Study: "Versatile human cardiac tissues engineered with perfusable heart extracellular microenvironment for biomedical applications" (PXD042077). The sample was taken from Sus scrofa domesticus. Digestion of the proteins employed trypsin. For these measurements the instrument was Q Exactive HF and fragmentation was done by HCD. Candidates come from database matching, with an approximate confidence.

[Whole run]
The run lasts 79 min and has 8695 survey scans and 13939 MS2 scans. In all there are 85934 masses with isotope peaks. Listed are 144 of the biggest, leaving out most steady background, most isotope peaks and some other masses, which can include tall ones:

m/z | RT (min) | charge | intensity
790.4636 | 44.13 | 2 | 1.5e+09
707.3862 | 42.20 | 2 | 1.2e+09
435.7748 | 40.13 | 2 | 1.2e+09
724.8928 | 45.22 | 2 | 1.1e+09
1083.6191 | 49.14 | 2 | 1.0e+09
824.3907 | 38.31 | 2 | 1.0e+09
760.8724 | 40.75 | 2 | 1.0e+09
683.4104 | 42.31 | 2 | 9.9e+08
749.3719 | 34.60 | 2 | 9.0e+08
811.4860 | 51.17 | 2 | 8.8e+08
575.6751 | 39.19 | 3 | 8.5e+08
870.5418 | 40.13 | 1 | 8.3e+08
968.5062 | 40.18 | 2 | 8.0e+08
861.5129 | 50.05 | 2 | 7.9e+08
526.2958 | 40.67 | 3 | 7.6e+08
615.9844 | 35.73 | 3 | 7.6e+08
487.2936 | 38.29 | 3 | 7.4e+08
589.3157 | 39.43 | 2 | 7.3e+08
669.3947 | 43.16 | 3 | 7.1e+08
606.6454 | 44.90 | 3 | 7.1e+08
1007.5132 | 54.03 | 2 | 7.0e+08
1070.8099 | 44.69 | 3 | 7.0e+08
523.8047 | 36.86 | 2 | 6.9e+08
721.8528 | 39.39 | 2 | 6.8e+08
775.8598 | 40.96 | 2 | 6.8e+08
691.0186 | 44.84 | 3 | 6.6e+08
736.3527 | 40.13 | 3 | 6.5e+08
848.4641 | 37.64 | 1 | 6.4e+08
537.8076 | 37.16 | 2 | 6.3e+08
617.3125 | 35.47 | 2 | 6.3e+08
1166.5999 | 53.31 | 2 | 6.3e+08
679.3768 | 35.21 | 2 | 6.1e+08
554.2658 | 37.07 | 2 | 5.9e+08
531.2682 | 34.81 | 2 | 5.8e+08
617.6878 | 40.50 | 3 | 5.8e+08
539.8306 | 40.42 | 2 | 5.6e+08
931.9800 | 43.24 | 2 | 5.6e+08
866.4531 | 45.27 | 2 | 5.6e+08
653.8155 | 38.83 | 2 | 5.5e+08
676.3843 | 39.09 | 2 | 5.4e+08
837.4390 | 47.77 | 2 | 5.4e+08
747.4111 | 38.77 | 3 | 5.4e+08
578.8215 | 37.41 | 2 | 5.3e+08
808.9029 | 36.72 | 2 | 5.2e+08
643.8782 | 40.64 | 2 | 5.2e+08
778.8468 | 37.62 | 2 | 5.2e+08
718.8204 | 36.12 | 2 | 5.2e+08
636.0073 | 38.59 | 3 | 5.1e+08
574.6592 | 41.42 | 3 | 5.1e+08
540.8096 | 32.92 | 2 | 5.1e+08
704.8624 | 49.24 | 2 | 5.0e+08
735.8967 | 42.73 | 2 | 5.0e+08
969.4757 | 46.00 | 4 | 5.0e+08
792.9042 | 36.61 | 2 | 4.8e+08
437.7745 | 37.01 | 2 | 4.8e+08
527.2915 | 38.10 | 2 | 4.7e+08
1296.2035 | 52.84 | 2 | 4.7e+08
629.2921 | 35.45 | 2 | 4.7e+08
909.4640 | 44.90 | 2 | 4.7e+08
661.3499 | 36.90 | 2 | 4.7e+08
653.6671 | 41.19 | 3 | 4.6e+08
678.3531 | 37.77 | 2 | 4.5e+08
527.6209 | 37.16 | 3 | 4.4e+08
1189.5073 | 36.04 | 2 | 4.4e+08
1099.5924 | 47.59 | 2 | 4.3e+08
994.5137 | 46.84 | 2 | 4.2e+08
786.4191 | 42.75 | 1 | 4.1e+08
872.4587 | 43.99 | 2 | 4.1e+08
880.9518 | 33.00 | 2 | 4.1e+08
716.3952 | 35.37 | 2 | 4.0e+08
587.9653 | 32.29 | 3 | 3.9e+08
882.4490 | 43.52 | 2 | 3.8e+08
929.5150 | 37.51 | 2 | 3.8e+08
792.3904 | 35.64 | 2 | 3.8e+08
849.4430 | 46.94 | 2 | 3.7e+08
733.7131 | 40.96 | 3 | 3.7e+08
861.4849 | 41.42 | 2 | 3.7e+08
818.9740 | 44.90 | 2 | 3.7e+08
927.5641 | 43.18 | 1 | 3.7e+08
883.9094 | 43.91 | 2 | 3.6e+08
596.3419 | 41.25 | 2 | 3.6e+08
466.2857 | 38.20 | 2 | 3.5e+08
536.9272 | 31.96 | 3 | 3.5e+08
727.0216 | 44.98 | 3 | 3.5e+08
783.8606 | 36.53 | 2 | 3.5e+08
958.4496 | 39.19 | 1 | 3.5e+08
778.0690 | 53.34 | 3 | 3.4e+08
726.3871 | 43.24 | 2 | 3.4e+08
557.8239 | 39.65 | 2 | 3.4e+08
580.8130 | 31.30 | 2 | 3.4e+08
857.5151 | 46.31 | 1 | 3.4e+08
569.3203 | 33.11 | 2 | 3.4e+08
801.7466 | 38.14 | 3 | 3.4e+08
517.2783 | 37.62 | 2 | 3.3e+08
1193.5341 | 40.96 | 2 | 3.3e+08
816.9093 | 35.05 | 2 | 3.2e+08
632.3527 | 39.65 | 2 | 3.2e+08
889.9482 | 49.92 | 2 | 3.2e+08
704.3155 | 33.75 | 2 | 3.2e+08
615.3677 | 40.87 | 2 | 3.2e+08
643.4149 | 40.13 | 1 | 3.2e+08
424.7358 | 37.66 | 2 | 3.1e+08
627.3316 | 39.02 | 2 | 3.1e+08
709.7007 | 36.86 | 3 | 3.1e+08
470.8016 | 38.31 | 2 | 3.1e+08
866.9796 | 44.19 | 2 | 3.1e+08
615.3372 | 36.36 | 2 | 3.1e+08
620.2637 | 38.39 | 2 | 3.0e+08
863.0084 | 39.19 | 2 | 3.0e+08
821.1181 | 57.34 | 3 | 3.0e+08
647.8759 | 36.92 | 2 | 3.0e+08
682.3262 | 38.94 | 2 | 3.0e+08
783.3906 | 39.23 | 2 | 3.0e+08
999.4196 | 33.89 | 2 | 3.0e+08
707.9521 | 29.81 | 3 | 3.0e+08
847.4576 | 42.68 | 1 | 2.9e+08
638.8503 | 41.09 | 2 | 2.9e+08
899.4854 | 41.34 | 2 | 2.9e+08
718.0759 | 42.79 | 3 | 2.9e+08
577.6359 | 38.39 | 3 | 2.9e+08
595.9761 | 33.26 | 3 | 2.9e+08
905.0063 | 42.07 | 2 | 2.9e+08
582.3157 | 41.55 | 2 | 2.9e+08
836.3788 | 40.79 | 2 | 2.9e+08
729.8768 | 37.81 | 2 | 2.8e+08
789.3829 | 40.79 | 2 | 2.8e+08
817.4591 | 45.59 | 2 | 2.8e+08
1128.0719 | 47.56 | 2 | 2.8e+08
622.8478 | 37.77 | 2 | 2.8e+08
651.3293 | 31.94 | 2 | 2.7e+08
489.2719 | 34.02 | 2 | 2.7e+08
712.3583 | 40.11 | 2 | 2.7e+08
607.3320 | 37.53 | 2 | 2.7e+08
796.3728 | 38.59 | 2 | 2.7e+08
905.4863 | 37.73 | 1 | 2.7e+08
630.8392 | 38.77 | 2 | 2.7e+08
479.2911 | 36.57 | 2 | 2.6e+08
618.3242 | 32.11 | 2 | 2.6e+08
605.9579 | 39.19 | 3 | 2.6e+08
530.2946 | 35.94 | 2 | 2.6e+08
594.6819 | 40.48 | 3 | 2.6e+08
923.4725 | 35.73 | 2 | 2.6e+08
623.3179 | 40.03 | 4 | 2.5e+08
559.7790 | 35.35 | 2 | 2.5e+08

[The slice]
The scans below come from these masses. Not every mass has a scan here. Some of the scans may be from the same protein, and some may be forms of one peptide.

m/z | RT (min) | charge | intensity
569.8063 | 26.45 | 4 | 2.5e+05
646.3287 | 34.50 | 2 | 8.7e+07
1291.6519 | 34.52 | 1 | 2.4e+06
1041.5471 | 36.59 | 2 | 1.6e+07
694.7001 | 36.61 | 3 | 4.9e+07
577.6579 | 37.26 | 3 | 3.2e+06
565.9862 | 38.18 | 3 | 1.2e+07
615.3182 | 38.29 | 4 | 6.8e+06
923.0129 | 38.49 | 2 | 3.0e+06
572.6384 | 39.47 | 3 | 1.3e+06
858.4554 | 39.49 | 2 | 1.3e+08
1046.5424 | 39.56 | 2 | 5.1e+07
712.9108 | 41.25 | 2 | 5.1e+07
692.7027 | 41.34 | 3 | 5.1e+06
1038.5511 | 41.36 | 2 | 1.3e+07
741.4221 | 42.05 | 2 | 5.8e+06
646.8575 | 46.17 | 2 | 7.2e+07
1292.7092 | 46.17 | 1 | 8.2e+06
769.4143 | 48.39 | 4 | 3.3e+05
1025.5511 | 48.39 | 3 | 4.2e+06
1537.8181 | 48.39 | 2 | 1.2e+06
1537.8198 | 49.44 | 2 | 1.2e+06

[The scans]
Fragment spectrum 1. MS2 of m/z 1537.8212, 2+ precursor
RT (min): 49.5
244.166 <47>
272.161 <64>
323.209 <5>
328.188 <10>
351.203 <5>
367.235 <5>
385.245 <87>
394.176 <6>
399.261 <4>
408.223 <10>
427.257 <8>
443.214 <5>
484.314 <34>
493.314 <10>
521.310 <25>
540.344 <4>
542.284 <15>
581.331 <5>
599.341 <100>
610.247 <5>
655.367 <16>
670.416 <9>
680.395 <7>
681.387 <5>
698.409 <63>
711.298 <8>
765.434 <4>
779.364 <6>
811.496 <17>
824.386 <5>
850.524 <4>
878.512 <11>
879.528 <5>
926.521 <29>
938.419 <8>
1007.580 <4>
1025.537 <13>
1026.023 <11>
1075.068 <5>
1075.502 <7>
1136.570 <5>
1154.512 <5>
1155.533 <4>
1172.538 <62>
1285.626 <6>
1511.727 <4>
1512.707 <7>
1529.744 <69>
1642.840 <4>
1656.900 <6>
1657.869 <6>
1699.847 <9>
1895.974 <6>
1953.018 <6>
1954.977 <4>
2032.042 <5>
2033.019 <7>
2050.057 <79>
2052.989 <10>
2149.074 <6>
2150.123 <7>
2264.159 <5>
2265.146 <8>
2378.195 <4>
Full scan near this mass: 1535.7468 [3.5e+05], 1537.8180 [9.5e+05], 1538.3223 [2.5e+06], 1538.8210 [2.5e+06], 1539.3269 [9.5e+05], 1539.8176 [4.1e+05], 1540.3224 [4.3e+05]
Peptide matches:
1) (+57.02)-TIIVDVLDVPGPVGIPFLPHNLTTDSC(+57.02)K | 0.75
Source protein: Titin (A0A8D0P1X1), if the peptide is right
Peak identities: 244.166 -> a2; 272.161 -> b2; 328.188 -> internal IVD; 351.203 -> internal VPGP; 367.235 -> b3-18; 385.245 -> b3; 394.176 -> y3; 408.223 -> internal PGPVG; 427.257 -> internal IVDV; 443.214 -> internal DVLD; 484.314 -> b4; 521.310 -> internal PGPVGI; 581.331 -> b5-18; 599.341 -> b5; 610.247 -> y5; 670.416 -> a6; 680.395 -> b6-18; 698.409 -> b6; 711.298 -> y6; 811.496 -> b7; 824.386 -> y7; 926.521 -> b8; 938.419 -> y8; 1007.580 -> b9-18; 1025.537 -> y19^2+; 1075.068 -> y20^2+; 1075.502 -> y9; 1154.512 -> y10-18; 1172.538 -> y10; 1285.626 -> y11; 1511.727 -> y13-18; 1512.707 -> y13-17; 1529.744 -> y13; 1642.840 -> y14; 1699.847 -> y15; 1895.974 -> y17; 1953.018 -> y18; 2032.042 -> y19-18; 2033.019 -> y19-17; 2050.057 -> y19; 2264.159 -> y21; 2265.146 -> y21 iso1

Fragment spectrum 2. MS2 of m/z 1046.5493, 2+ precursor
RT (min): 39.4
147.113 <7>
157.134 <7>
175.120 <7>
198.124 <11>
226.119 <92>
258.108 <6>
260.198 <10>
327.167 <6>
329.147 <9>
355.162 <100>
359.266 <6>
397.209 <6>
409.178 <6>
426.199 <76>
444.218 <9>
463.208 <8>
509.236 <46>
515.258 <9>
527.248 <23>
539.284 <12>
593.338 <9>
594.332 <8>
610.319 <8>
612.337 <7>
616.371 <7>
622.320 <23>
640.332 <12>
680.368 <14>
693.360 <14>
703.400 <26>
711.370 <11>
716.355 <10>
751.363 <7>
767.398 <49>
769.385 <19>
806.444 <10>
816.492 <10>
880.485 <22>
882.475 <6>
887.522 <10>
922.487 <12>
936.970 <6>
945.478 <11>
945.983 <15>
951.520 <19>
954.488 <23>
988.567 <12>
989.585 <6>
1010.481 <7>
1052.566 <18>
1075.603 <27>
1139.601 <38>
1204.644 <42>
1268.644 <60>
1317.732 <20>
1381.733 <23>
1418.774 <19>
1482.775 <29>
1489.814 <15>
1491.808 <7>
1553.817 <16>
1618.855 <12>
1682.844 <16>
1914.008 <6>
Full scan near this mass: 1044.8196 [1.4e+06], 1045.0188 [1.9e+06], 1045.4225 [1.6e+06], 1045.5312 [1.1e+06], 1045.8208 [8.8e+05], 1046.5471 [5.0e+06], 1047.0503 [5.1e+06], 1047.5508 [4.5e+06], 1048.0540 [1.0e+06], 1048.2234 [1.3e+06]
Peptide matches:
1) ALPQEATIESTAISSSM(+15.99)VIK | 0.99
Source protein: Titin (A0A8D0P1X1)
Peak identities: 147.113 -> y1; 157.134 -> a2; 260.198 -> y2; 329.147 -> internal QEA; 355.162 -> internal PQE; 359.266 -> y3; 426.199 -> internal PQEA; 527.248 -> internal PQEAT; 539.284 -> b5; 593.338 -> y5; 610.319 -> b6; 616.371 -> y6-64; 640.332 -> internal PQEATI; 680.368 -> y6; 693.360 -> b7-18; 703.400 -> y7-64; 711.370 -> b7; 767.398 -> y7; 806.444 -> b8-18; 880.485 -> y8; 887.522 -> y9-64; 922.487 -> y18-64^2+; 945.478 -> y18-18^2+; 945.983 -> y18-17^2+; 951.520 -> y9; 954.488 -> y18^2+; 988.567 -> y10-64; 1052.566 -> y10; 1075.603 -> y11-64; 1139.601 -> y11; 1204.644 -> y12-64; 1268.644 -> y12; 1317.732 -> y13-64; 1381.733 -> y13; 1418.774 -> y14-64; 1482.775 -> y14; 1489.814 -> y15-64; 1553.817 -> y15; 1618.855 -> y16-64; 1682.844 -> y16

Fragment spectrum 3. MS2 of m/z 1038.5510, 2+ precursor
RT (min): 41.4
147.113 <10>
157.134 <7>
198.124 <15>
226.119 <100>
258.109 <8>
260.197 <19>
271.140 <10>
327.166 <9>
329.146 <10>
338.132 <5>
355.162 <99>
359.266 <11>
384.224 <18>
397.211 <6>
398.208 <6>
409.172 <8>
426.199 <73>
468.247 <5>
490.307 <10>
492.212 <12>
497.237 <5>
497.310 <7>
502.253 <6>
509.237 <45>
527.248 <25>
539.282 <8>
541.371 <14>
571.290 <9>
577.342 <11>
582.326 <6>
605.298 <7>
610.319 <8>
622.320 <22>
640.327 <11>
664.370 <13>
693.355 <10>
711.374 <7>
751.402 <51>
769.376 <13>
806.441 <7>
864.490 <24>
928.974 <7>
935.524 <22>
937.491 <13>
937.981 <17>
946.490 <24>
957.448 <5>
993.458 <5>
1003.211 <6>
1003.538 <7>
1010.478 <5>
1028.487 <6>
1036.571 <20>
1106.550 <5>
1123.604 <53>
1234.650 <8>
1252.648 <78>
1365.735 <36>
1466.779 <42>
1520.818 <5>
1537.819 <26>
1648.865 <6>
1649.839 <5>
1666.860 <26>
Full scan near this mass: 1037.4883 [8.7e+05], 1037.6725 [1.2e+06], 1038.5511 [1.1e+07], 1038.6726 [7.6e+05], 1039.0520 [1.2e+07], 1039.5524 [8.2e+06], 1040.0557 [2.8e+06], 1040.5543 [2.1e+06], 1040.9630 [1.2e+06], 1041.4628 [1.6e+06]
Relative to scan 2, the neutral mass is about 16.00 Da lighter. Recurring here: that scan's b5, b6, b7, y1, y2 and y3. Shifted by that mass: scan 2's y5 to 577.342, y6 to 664.370, y7 to 751.402, y8 to 864.490, y9 to 935.524.
Peptide matches:
1) ALPQEATIESTAISSSMVIK | 0.99
Source protein: Titin (A0A8D0P1X1)
Peak identities: 147.113 -> y1; 157.134 -> a2; 198.124 -> internal PQ-28; 226.119 -> internal PQ; 258.109 -> internal QE; 260.197 -> y2; 329.146 -> internal QEA; 355.162 -> internal PQE; 359.266 -> y3; 426.199 -> internal PQEA; 468.247 -> internal LPQE; 490.307 -> y4; 527.248 -> internal PQEAT; 539.282 -> b5; 577.342 -> y5; 582.326 -> a6; 610.319 -> b6; 640.327 -> internal PQEATI; 664.370 -> y6; 693.355 -> b7-18; 711.374 -> b7; 751.402 -> y7; 806.441 -> b8-18; 864.490 -> y8; 935.524 -> y9; 937.491 -> y18-18^2+; 937.981 -> y18-17^2+; 946.490 -> y18^2+; 1036.571 -> y10; 1123.604 -> y11; 1252.648 -> y12; 1365.735 -> y13; 1466.779 -> y14; 1537.819 -> y15; 1649.839 -> y16-17; 1666.860 -> y16

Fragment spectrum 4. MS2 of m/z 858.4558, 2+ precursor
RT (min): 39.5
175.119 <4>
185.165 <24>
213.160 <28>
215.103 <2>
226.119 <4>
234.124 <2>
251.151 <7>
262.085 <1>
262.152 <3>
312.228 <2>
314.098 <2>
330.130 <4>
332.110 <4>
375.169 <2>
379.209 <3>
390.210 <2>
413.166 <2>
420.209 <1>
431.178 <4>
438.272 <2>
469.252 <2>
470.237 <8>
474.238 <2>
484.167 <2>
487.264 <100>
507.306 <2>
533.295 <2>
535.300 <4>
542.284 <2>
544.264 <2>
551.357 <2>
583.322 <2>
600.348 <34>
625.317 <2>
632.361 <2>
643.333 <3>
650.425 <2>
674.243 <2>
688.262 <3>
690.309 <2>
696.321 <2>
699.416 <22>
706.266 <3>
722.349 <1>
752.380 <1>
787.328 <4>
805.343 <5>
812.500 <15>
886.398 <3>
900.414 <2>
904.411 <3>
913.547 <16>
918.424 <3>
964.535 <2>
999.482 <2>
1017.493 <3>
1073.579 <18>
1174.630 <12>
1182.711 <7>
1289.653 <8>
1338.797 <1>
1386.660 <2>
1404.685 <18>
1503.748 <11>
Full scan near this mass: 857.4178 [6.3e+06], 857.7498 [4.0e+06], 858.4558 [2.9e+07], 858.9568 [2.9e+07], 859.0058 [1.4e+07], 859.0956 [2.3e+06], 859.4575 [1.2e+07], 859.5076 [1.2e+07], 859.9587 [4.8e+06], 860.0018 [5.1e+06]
Peptide matches:
1) LVVDDTC(+57.02)TLVIPQSR | 0.99
Source protein: Titin (A0A8D0P1X1)
Peak identities: 175.119 -> y1; 185.165 -> a2; 213.160 -> b2; 215.103 -> internal VD; 226.119 -> internal PQ; 262.085 -> internal TC(+57.02); 262.152 -> y2; 312.228 -> b3; 314.098 -> internal DDT-18; 330.130 -> internal VDD; 332.110 -> internal DDT; 375.169 -> internal C(+57.02)TL; 390.210 -> y3; 431.178 -> internal VDDT; 438.272 -> internal VIPQ; 469.252 -> y4-18; 470.237 -> y4-17; 474.238 -> internal C(+57.02)TLV; 487.264 -> y4; 542.284 -> b5; 583.322 -> y5-17; 600.348 -> y5; 625.317 -> b6-18; 643.333 -> b6; 699.416 -> y6; 752.380 -> y13^2+; 812.500 -> y7; 886.398 -> b8-18; 904.411 -> b8; 913.547 -> y8; 999.482 -> b9-18; 1017.493 -> b9; 1073.579 -> y9; 1174.630 -> y10; 1289.653 -> y11; 1386.660 -> y12-18; 1404.685 -> y12; 1503.748 -> y13
Probably mixed in: LHQGVPQVLIVITDGK (2+), giving 251.151 -> b2; 379.209 -> b3; 420.209 -> y4; 533.295 -> y5; 535.300 -> b5; 632.361 -> y6; 1182.711 -> y11; 1338.797 -> y13

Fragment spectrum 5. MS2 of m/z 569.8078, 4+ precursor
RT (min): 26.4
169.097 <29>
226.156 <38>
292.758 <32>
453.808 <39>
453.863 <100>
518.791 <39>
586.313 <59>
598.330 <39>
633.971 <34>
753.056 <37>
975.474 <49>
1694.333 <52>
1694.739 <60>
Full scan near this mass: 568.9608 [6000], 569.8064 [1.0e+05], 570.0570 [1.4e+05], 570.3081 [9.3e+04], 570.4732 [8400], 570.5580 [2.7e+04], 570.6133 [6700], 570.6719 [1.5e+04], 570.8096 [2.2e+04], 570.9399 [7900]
Peptide matches:
1) APPKKPDNKEPVVYDTHVNK | 0.60
Source protein: Titin (A0A8D0P1X1), if the peptide is right
Peak identities: 169.097 -> b2; 586.313 -> y10^2+; 598.330 -> y5; 975.474 -> y8

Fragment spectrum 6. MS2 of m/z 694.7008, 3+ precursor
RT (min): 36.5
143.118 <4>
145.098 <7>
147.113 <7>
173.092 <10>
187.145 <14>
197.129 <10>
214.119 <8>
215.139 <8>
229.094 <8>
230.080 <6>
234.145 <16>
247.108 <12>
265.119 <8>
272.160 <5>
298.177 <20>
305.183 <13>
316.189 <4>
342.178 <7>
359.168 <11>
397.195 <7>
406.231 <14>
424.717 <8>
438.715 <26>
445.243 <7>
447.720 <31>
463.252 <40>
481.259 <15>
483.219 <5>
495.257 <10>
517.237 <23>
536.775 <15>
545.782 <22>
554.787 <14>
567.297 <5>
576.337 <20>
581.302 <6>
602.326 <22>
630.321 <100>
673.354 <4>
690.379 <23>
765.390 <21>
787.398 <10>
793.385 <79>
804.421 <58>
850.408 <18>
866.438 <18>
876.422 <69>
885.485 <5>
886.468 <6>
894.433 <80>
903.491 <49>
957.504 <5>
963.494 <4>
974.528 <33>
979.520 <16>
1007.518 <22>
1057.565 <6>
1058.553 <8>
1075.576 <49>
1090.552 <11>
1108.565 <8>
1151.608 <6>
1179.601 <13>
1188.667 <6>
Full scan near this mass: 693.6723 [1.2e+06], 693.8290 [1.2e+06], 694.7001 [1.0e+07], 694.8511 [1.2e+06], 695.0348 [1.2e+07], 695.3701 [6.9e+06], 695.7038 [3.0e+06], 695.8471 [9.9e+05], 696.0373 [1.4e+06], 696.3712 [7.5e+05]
Peptide matches:
1) RSDTGLYTITAVNNLGTASK | 0.99
Source protein: Titin (A0A8D0P1X1)
Peak identities: 145.098 -> internal TA-28; 147.113 -> y1; 173.092 -> internal TA; 187.145 -> internal TI-28; 197.129 -> internal TI-18; 214.119 -> internal VN; 215.139 -> internal TI; 229.094 -> internal NN; 234.145 -> y2; 247.108 -> internal YT-18; 265.119 -> internal YT; 272.160 -> internal TGL; 298.177 -> internal TIT-18; 305.183 -> y3; 316.189 -> internal TIT; 342.178 -> internal NNL; 359.168 -> b3; 397.195 -> b7^2+; 406.231 -> y4; 438.715 -> b8-18^2+; 445.243 -> y5-18; 447.720 -> b8^2+; 463.252 -> y5; 495.257 -> b9-18^2+; 517.237 -> b5; 545.782 -> b10-18^2+; 554.787 -> b10^2+; 576.337 -> y6; 581.302 -> b11-18^2+; 602.326 -> a6; 630.321 -> b6; 673.354 -> y7-17; 690.379 -> y7; 765.390 -> a7; 787.398 -> y8-17; 793.385 -> b7; 804.421 -> y8; 866.438 -> a8; 876.422 -> b8-18; 885.485 -> y9-18; 886.468 -> y9-17; 894.433 -> b8; 903.491 -> y9; 957.504 -> y10-17; 963.494 -> y19^2+; 974.528 -> y10; 979.520 -> a9; 1007.518 -> b9; 1057.565 -> y11-18; 1058.553 -> y11-17; 1075.576 -> y11; 1090.552 -> b10-18; 1108.565 -> b10; 1151.608 -> a11; 1179.601 -> b11; 1188.667 -> y12

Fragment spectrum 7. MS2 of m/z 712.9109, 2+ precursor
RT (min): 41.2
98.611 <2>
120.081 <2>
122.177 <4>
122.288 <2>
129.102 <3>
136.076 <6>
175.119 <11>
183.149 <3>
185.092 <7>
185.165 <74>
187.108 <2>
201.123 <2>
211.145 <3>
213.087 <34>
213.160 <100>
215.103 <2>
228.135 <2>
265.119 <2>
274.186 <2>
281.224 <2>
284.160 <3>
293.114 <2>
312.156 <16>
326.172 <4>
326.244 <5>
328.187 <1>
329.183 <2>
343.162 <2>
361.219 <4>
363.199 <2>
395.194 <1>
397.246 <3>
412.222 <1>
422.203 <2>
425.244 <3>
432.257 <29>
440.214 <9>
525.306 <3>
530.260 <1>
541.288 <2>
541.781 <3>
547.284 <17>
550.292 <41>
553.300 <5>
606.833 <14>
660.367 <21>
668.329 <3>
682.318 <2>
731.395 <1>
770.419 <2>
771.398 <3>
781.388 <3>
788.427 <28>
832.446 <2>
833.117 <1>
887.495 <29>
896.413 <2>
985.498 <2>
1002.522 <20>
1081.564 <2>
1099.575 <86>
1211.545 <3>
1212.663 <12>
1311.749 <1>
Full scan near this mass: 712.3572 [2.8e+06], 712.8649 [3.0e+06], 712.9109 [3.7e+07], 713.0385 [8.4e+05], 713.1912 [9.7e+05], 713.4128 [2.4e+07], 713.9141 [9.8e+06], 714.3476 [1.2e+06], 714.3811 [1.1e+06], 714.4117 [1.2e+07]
Peptide matches:
1) IVLPDVQLDASVR | 0.99
Source protein: Titin (A0A8D0P1X1)
Peak identities: 175.119 -> y1; 183.149 -> internal LP-28; 185.092 -> internal PD-28; 185.165 -> a2; 187.108 -> internal SV; 211.145 -> internal LP; 213.087 -> internal PD; 213.160 -> b2; 215.103 -> internal DV; 228.135 -> internal VQ; 274.186 -> y2; 312.156 -> internal PDV; 326.172 -> internal LPD; 326.244 -> b3; 343.162 -> internal DVQ; 361.219 -> y3; 432.257 -> y4; 440.214 -> internal PDVQ; 530.260 -> y5-17; 541.288 -> y10-18^2+; 541.781 -> y10-17^2+; 547.284 -> y5; 550.292 -> y10^2+; 553.300 -> internal PDVQL; 606.833 -> y11^2+; 660.367 -> y6; 668.329 -> internal PDVQLD; 770.419 -> y7-18; 771.398 -> y7-17; 788.427 -> y7; 887.495 -> y8; 985.498 -> y9-17; 1002.522 -> y9; 1081.564 -> y10-18; 1099.575 -> y10; 1212.663 -> y11
Probably mixed in: LVDSLDVGFDTSR (2+), giving 328.187 -> b3; 363.199 -> y3; 682.318 -> y6; 781.388 -> y7; 896.413 -> y8

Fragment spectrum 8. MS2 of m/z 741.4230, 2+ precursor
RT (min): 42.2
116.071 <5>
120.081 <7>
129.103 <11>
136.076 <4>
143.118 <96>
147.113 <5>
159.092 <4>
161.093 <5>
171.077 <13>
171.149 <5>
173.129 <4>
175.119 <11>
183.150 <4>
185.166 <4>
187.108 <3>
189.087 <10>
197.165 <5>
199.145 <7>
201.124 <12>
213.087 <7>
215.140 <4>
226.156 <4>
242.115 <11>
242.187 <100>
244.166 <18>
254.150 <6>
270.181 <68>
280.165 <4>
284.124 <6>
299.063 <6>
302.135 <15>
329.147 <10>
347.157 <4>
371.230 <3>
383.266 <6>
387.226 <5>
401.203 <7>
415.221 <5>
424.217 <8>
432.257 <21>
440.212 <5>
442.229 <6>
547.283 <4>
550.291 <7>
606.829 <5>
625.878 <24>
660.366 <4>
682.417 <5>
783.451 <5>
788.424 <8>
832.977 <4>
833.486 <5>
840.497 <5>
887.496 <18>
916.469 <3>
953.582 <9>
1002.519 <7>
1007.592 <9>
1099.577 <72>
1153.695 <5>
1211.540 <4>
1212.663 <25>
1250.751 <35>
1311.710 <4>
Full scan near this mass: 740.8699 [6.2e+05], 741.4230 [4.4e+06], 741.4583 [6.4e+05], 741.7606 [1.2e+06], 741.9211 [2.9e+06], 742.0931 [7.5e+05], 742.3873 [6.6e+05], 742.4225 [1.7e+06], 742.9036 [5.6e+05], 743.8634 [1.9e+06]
Relative to scan 7, the neutral mass is about 57.02 Da heavier. Shared peaks include scan 7's y6, y7, y8, y9, y10, y10^2+, y11 and y11^2+. Shifted by that mass: that scan's b2 to 270.181, b3 to 383.266.
Peptide matches:
1) (+57.02)-IVLPDVQLDASVR | 0.60
Source protein: Titin (A0A8D0P1X1), if the peptide is right
Peak identities: 143.118 -> a1; 175.119 -> y1; 187.108 -> internal SV; 213.087 -> internal PD; 242.187 -> a2; 270.181 -> b2; 383.266 -> b3; 432.257 -> y4; 440.212 -> internal PDVQ; 547.283 -> y5; 550.291 -> y10^2+; 606.829 -> y11^2+; 660.366 -> y6; 788.424 -> y7; 887.496 -> y8; 1002.519 -> y9; 1099.577 -> y10; 1212.663 -> y11

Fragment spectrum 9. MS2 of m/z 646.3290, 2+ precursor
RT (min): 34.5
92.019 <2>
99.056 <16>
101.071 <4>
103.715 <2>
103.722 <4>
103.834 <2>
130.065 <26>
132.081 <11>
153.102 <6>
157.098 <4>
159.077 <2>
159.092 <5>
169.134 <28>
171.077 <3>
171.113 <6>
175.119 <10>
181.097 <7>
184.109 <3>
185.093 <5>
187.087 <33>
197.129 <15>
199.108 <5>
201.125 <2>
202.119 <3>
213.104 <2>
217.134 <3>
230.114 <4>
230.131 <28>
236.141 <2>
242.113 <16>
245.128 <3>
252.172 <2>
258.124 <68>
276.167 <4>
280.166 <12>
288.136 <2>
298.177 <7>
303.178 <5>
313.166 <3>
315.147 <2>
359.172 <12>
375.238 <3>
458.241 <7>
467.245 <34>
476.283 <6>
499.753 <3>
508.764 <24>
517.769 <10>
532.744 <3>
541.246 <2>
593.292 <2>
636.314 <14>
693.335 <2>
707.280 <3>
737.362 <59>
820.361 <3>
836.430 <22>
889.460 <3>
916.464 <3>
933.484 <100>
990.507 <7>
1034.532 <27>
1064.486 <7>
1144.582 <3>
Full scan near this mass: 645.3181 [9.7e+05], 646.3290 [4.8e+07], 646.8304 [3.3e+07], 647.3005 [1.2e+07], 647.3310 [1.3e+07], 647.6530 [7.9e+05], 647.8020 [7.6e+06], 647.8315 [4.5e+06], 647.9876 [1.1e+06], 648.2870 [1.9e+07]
Peptide matches:
1) AWTPVTC(+57.02)TVTR | 0.99
Source protein: Titin (A0A8D0P1X1)
Peak identities: 159.092 -> imm(W); 169.134 -> internal PV-28; 171.113 -> internal TP-28; 175.119 -> y1; 181.097 -> internal TP-18; 197.129 -> internal PV; 199.108 -> internal TP; 201.125 -> internal VT; 230.131 -> a2; 258.124 -> b2; 276.167 -> y2; 280.166 -> internal TPV-18; 288.136 -> internal WT; 298.177 -> internal TPV; 359.172 -> b3; 375.238 -> y3; 458.241 -> y8-18^2+; 467.245 -> y8^2+; 476.283 -> y4; 508.764 -> y9-18^2+; 517.769 -> y9^2+; 636.314 -> y5; 737.362 -> y6; 836.430 -> y7; 916.464 -> y8-17; 933.484 -> y8; 1034.532 -> y9

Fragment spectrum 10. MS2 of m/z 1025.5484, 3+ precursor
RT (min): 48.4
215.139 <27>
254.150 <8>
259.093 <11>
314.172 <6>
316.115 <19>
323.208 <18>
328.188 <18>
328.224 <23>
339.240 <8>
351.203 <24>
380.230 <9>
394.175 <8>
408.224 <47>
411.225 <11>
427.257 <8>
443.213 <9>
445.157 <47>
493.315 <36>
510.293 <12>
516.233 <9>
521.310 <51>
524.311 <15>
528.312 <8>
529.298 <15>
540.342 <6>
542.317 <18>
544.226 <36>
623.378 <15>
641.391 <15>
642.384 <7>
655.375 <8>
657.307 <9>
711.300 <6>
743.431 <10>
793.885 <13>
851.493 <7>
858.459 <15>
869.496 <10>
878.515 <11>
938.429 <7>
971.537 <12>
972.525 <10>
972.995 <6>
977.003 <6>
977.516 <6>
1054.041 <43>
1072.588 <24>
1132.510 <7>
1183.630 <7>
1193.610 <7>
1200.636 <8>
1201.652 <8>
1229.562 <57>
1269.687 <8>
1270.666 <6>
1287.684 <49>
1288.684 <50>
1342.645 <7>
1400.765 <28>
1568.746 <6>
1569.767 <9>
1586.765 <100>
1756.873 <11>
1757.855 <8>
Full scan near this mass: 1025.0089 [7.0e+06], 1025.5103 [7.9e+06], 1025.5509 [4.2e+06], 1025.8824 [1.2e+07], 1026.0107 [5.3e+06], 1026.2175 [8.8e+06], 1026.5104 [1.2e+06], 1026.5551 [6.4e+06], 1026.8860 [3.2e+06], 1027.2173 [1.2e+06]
Peptide matches:
1) TIIVDVLDVPGPVGIPFLPH(+57.02)NLTTDSC(+57.02)K | 0.90
Source protein: Titin (A0A8D0P1X1)
Peak identities: 215.139 -> b2; 254.150 -> internal VPG; 314.172 -> internal VDV; 328.188 -> internal IVD; 328.224 -> b3; 351.203 -> internal VPGP; 394.175 -> y3; 408.224 -> internal PGPVG; 427.257 -> internal IVDV; 443.213 -> internal DVLD; 521.310 -> internal PGPVGI; 524.311 -> b5-18; 542.317 -> b5; 623.378 -> b6-18; 641.391 -> b6; 711.300 -> y6; 793.885 -> y13^2+; 851.493 -> b8-18; 869.496 -> b8; 938.429 -> y8; 977.003 -> y17^2+; 1054.041 -> y19^2+; 1132.510 -> y9; 1229.562 -> y10; 1342.645 -> y11; 1568.746 -> y13-18; 1586.765 -> y13; 1756.873 -> y15

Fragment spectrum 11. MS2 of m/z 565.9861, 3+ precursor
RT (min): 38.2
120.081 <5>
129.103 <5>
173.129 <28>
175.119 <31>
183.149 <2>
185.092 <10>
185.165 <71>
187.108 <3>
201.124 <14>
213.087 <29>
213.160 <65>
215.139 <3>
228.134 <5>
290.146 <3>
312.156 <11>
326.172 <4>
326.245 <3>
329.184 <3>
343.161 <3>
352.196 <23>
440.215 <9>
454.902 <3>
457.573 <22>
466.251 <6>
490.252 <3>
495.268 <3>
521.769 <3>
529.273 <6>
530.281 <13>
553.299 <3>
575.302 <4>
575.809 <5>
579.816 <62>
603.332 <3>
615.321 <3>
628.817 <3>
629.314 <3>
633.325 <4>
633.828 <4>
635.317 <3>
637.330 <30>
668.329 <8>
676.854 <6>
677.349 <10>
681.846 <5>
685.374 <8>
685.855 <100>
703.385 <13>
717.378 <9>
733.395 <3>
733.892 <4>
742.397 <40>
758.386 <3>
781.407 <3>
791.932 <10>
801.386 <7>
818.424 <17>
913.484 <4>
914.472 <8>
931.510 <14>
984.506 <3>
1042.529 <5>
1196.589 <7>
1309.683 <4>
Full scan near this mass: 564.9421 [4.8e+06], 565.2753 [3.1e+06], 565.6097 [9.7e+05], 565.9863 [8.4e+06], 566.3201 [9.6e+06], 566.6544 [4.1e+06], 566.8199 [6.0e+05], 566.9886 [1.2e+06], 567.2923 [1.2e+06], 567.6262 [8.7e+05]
Relative to scan 7, the neutral mass is about 271.13 Da heavier. The peaks in common include scan 7's b2, b3 and y1. Moved by the same mass, divided by the ion's charge: that scan's y4 to 703.385 (y6 here), y10^2+ to 685.855 (y12^2+ here), y11^2+ to 742.397 (y13^2+ here).
Peptide matches:
1) IVLPDVQLDASVRDR | 0.99
Source protein: Titin (A0A8D0P1X1)
Peak identities: 175.119 -> y1; 185.092 -> internal PD-28; 185.165 -> a2; 187.108 -> internal SV; 213.087 -> internal PD; 213.160 -> b2; 228.134 -> internal VQ; 290.146 -> y2; 312.156 -> internal PDV; 326.172 -> internal LPD; 326.245 -> b3; 343.161 -> internal DVQ; 352.196 -> y6^2+; 440.215 -> internal PDVQ; 457.573 -> y12^3+; 466.251 -> y8^2+; 495.268 -> y13^3+; 521.769 -> y9-17^2+; 530.281 -> y9^2+; 553.299 -> internal PDVQL; 579.816 -> y10^2+; 615.321 -> y5-17; 628.817 -> y11-17^2+; 629.314 -> y11-17^2+ iso1; 637.330 -> y11^2+; 668.329 -> internal PDVQLD; 676.854 -> y12-18^2+; 677.349 -> y12-17^2+; 685.374 -> y6-18; 685.855 -> y12^2+; 703.385 -> y6; 733.395 -> y13-18^2+; 733.892 -> y13-18^2+ iso1; 742.397 -> y13^2+; 791.932 -> y14^2+; 801.386 -> y7-17; 913.484 -> y8-18; 914.472 -> y8-17; 1042.529 -> y9-17

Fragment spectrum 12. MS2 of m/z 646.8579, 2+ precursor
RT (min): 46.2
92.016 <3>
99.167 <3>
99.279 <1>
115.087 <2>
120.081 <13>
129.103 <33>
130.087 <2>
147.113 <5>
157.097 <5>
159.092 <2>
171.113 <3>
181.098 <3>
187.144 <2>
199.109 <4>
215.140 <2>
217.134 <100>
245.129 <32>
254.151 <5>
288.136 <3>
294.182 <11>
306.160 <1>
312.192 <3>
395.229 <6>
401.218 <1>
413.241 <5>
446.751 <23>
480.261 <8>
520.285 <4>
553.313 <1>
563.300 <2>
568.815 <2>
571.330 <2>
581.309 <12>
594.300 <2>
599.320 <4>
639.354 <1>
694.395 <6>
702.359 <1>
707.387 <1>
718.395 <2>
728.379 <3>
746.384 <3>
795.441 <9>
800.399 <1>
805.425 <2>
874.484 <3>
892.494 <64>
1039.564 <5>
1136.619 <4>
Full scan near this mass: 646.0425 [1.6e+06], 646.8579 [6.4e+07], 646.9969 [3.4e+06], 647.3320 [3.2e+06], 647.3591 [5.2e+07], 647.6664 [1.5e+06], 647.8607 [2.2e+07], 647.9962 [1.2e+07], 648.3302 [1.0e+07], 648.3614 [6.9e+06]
Peptide matches:
1) GVPFPTLTWFK | 0.99
Source protein: Titin (A0A8D0P1X1)
Peak identities: 120.081 -> imm(F); 129.103 -> a2; 130.087 -> y1-17; 147.113 -> y1; 157.097 -> b2; 159.092 -> imm(W); 171.113 -> internal PT-28; 181.098 -> internal PT-18; 187.144 -> internal TL-28; 199.109 -> internal PT; 215.140 -> internal TL; 217.134 -> internal PF-28; 245.129 -> internal PF; 254.151 -> b3; 288.136 -> internal TW; 294.182 -> y2; 312.192 -> internal PTL; 401.218 -> b4; 413.241 -> internal PTLT; 446.751 -> y7^2+; 480.261 -> y3; 520.285 -> y8^2+; 563.300 -> y4-18; 568.815 -> y9^2+; 581.309 -> y4; 599.320 -> b6; 694.395 -> y5; 746.384 -> internal PTLTWF; 795.441 -> y6; 874.484 -> y7-18; 892.494 -> y7; 1039.564 -> y8; 1136.619 -> y9

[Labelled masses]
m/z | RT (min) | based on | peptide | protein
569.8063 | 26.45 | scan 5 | APPKKPDNKEPVVYDTHVNK (uncertain) | Titin (A0A8D0P1X1), if the peptide is right
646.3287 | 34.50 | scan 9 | AWTPVTC(+57.02)TVTR | Titin (A0A8D0P1X1)
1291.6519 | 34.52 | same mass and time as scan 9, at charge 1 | AWTPVTC(+57.02)TVTR | Titin (A0A8D0P1X1)
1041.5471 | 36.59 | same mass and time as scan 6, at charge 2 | RSDTGLYTITAVNNLGTASK | Titin (A0A8D0P1X1)
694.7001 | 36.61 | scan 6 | RSDTGLYTITAVNNLGTASK | Titin (A0A8D0P1X1)
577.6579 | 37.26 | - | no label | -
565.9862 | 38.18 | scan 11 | IVLPDVQLDASVRDR | Titin (A0A8D0P1X1)
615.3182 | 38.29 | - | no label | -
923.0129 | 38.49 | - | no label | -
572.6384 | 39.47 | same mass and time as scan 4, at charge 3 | LVVDDTC(+57.02)TLVIPQSR | Titin (A0A8D0P1X1)
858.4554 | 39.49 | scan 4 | LVVDDTC(+57.02)TLVIPQSR | Titin (A0A8D0P1X1)
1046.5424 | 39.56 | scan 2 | ALPQEATIESTAISSSM(+15.99)VIK | Titin (A0A8D0P1X1)
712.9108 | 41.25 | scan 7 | IVLPDVQLDASVR | Titin (A0A8D0P1X1)
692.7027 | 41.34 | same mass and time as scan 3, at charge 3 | ALPQEATIESTAISSSMVIK | Titin (A0A8D0P1X1)
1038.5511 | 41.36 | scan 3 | ALPQEATIESTAISSSMVIK | Titin (A0A8D0P1X1)
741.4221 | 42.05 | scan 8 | (+57.02)-IVLPDVQLDASVR (uncertain) | Titin (A0A8D0P1X1), if the peptide is right
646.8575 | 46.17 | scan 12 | GVPFPTLTWFK | Titin (A0A8D0P1X1)
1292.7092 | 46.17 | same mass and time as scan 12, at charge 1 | GVPFPTLTWFK | Titin (A0A8D0P1X1)
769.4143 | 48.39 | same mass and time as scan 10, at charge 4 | TIIVDVLDVPGPVGIPFLPH(+57.02)NLTTDSC(+57.02)K | Titin (A0A8D0P1X1)
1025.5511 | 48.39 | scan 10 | TIIVDVLDVPGPVGIPFLPH(+57.02)NLTTDSC(+57.02)K | Titin (A0A8D0P1X1)
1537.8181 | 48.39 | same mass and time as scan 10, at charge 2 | TIIVDVLDVPGPVGIPFLPH(+57.02)NLTTDSC(+57.02)K | Titin (A0A8D0P1X1)
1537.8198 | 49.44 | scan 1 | (+57.02)-TIIVDVLDVPGPVGIPFLPHNLTTDSC(+57.02)K (uncertain) | Titin (A0A8D0P1X1), if the peptide is right

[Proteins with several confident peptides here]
- Scans 2, 3, 4, 6, 7, 9, 10, 11 and 12: 8 peptides of Titin (A0A8D0P1X1). These scans cover residues 9750-9760, 9781-9815, 10127-10141, 10172-10191, 10215-10242 and 10270-10280 of its 27034 residues. Scans 1, 5 and 8 may belong here too.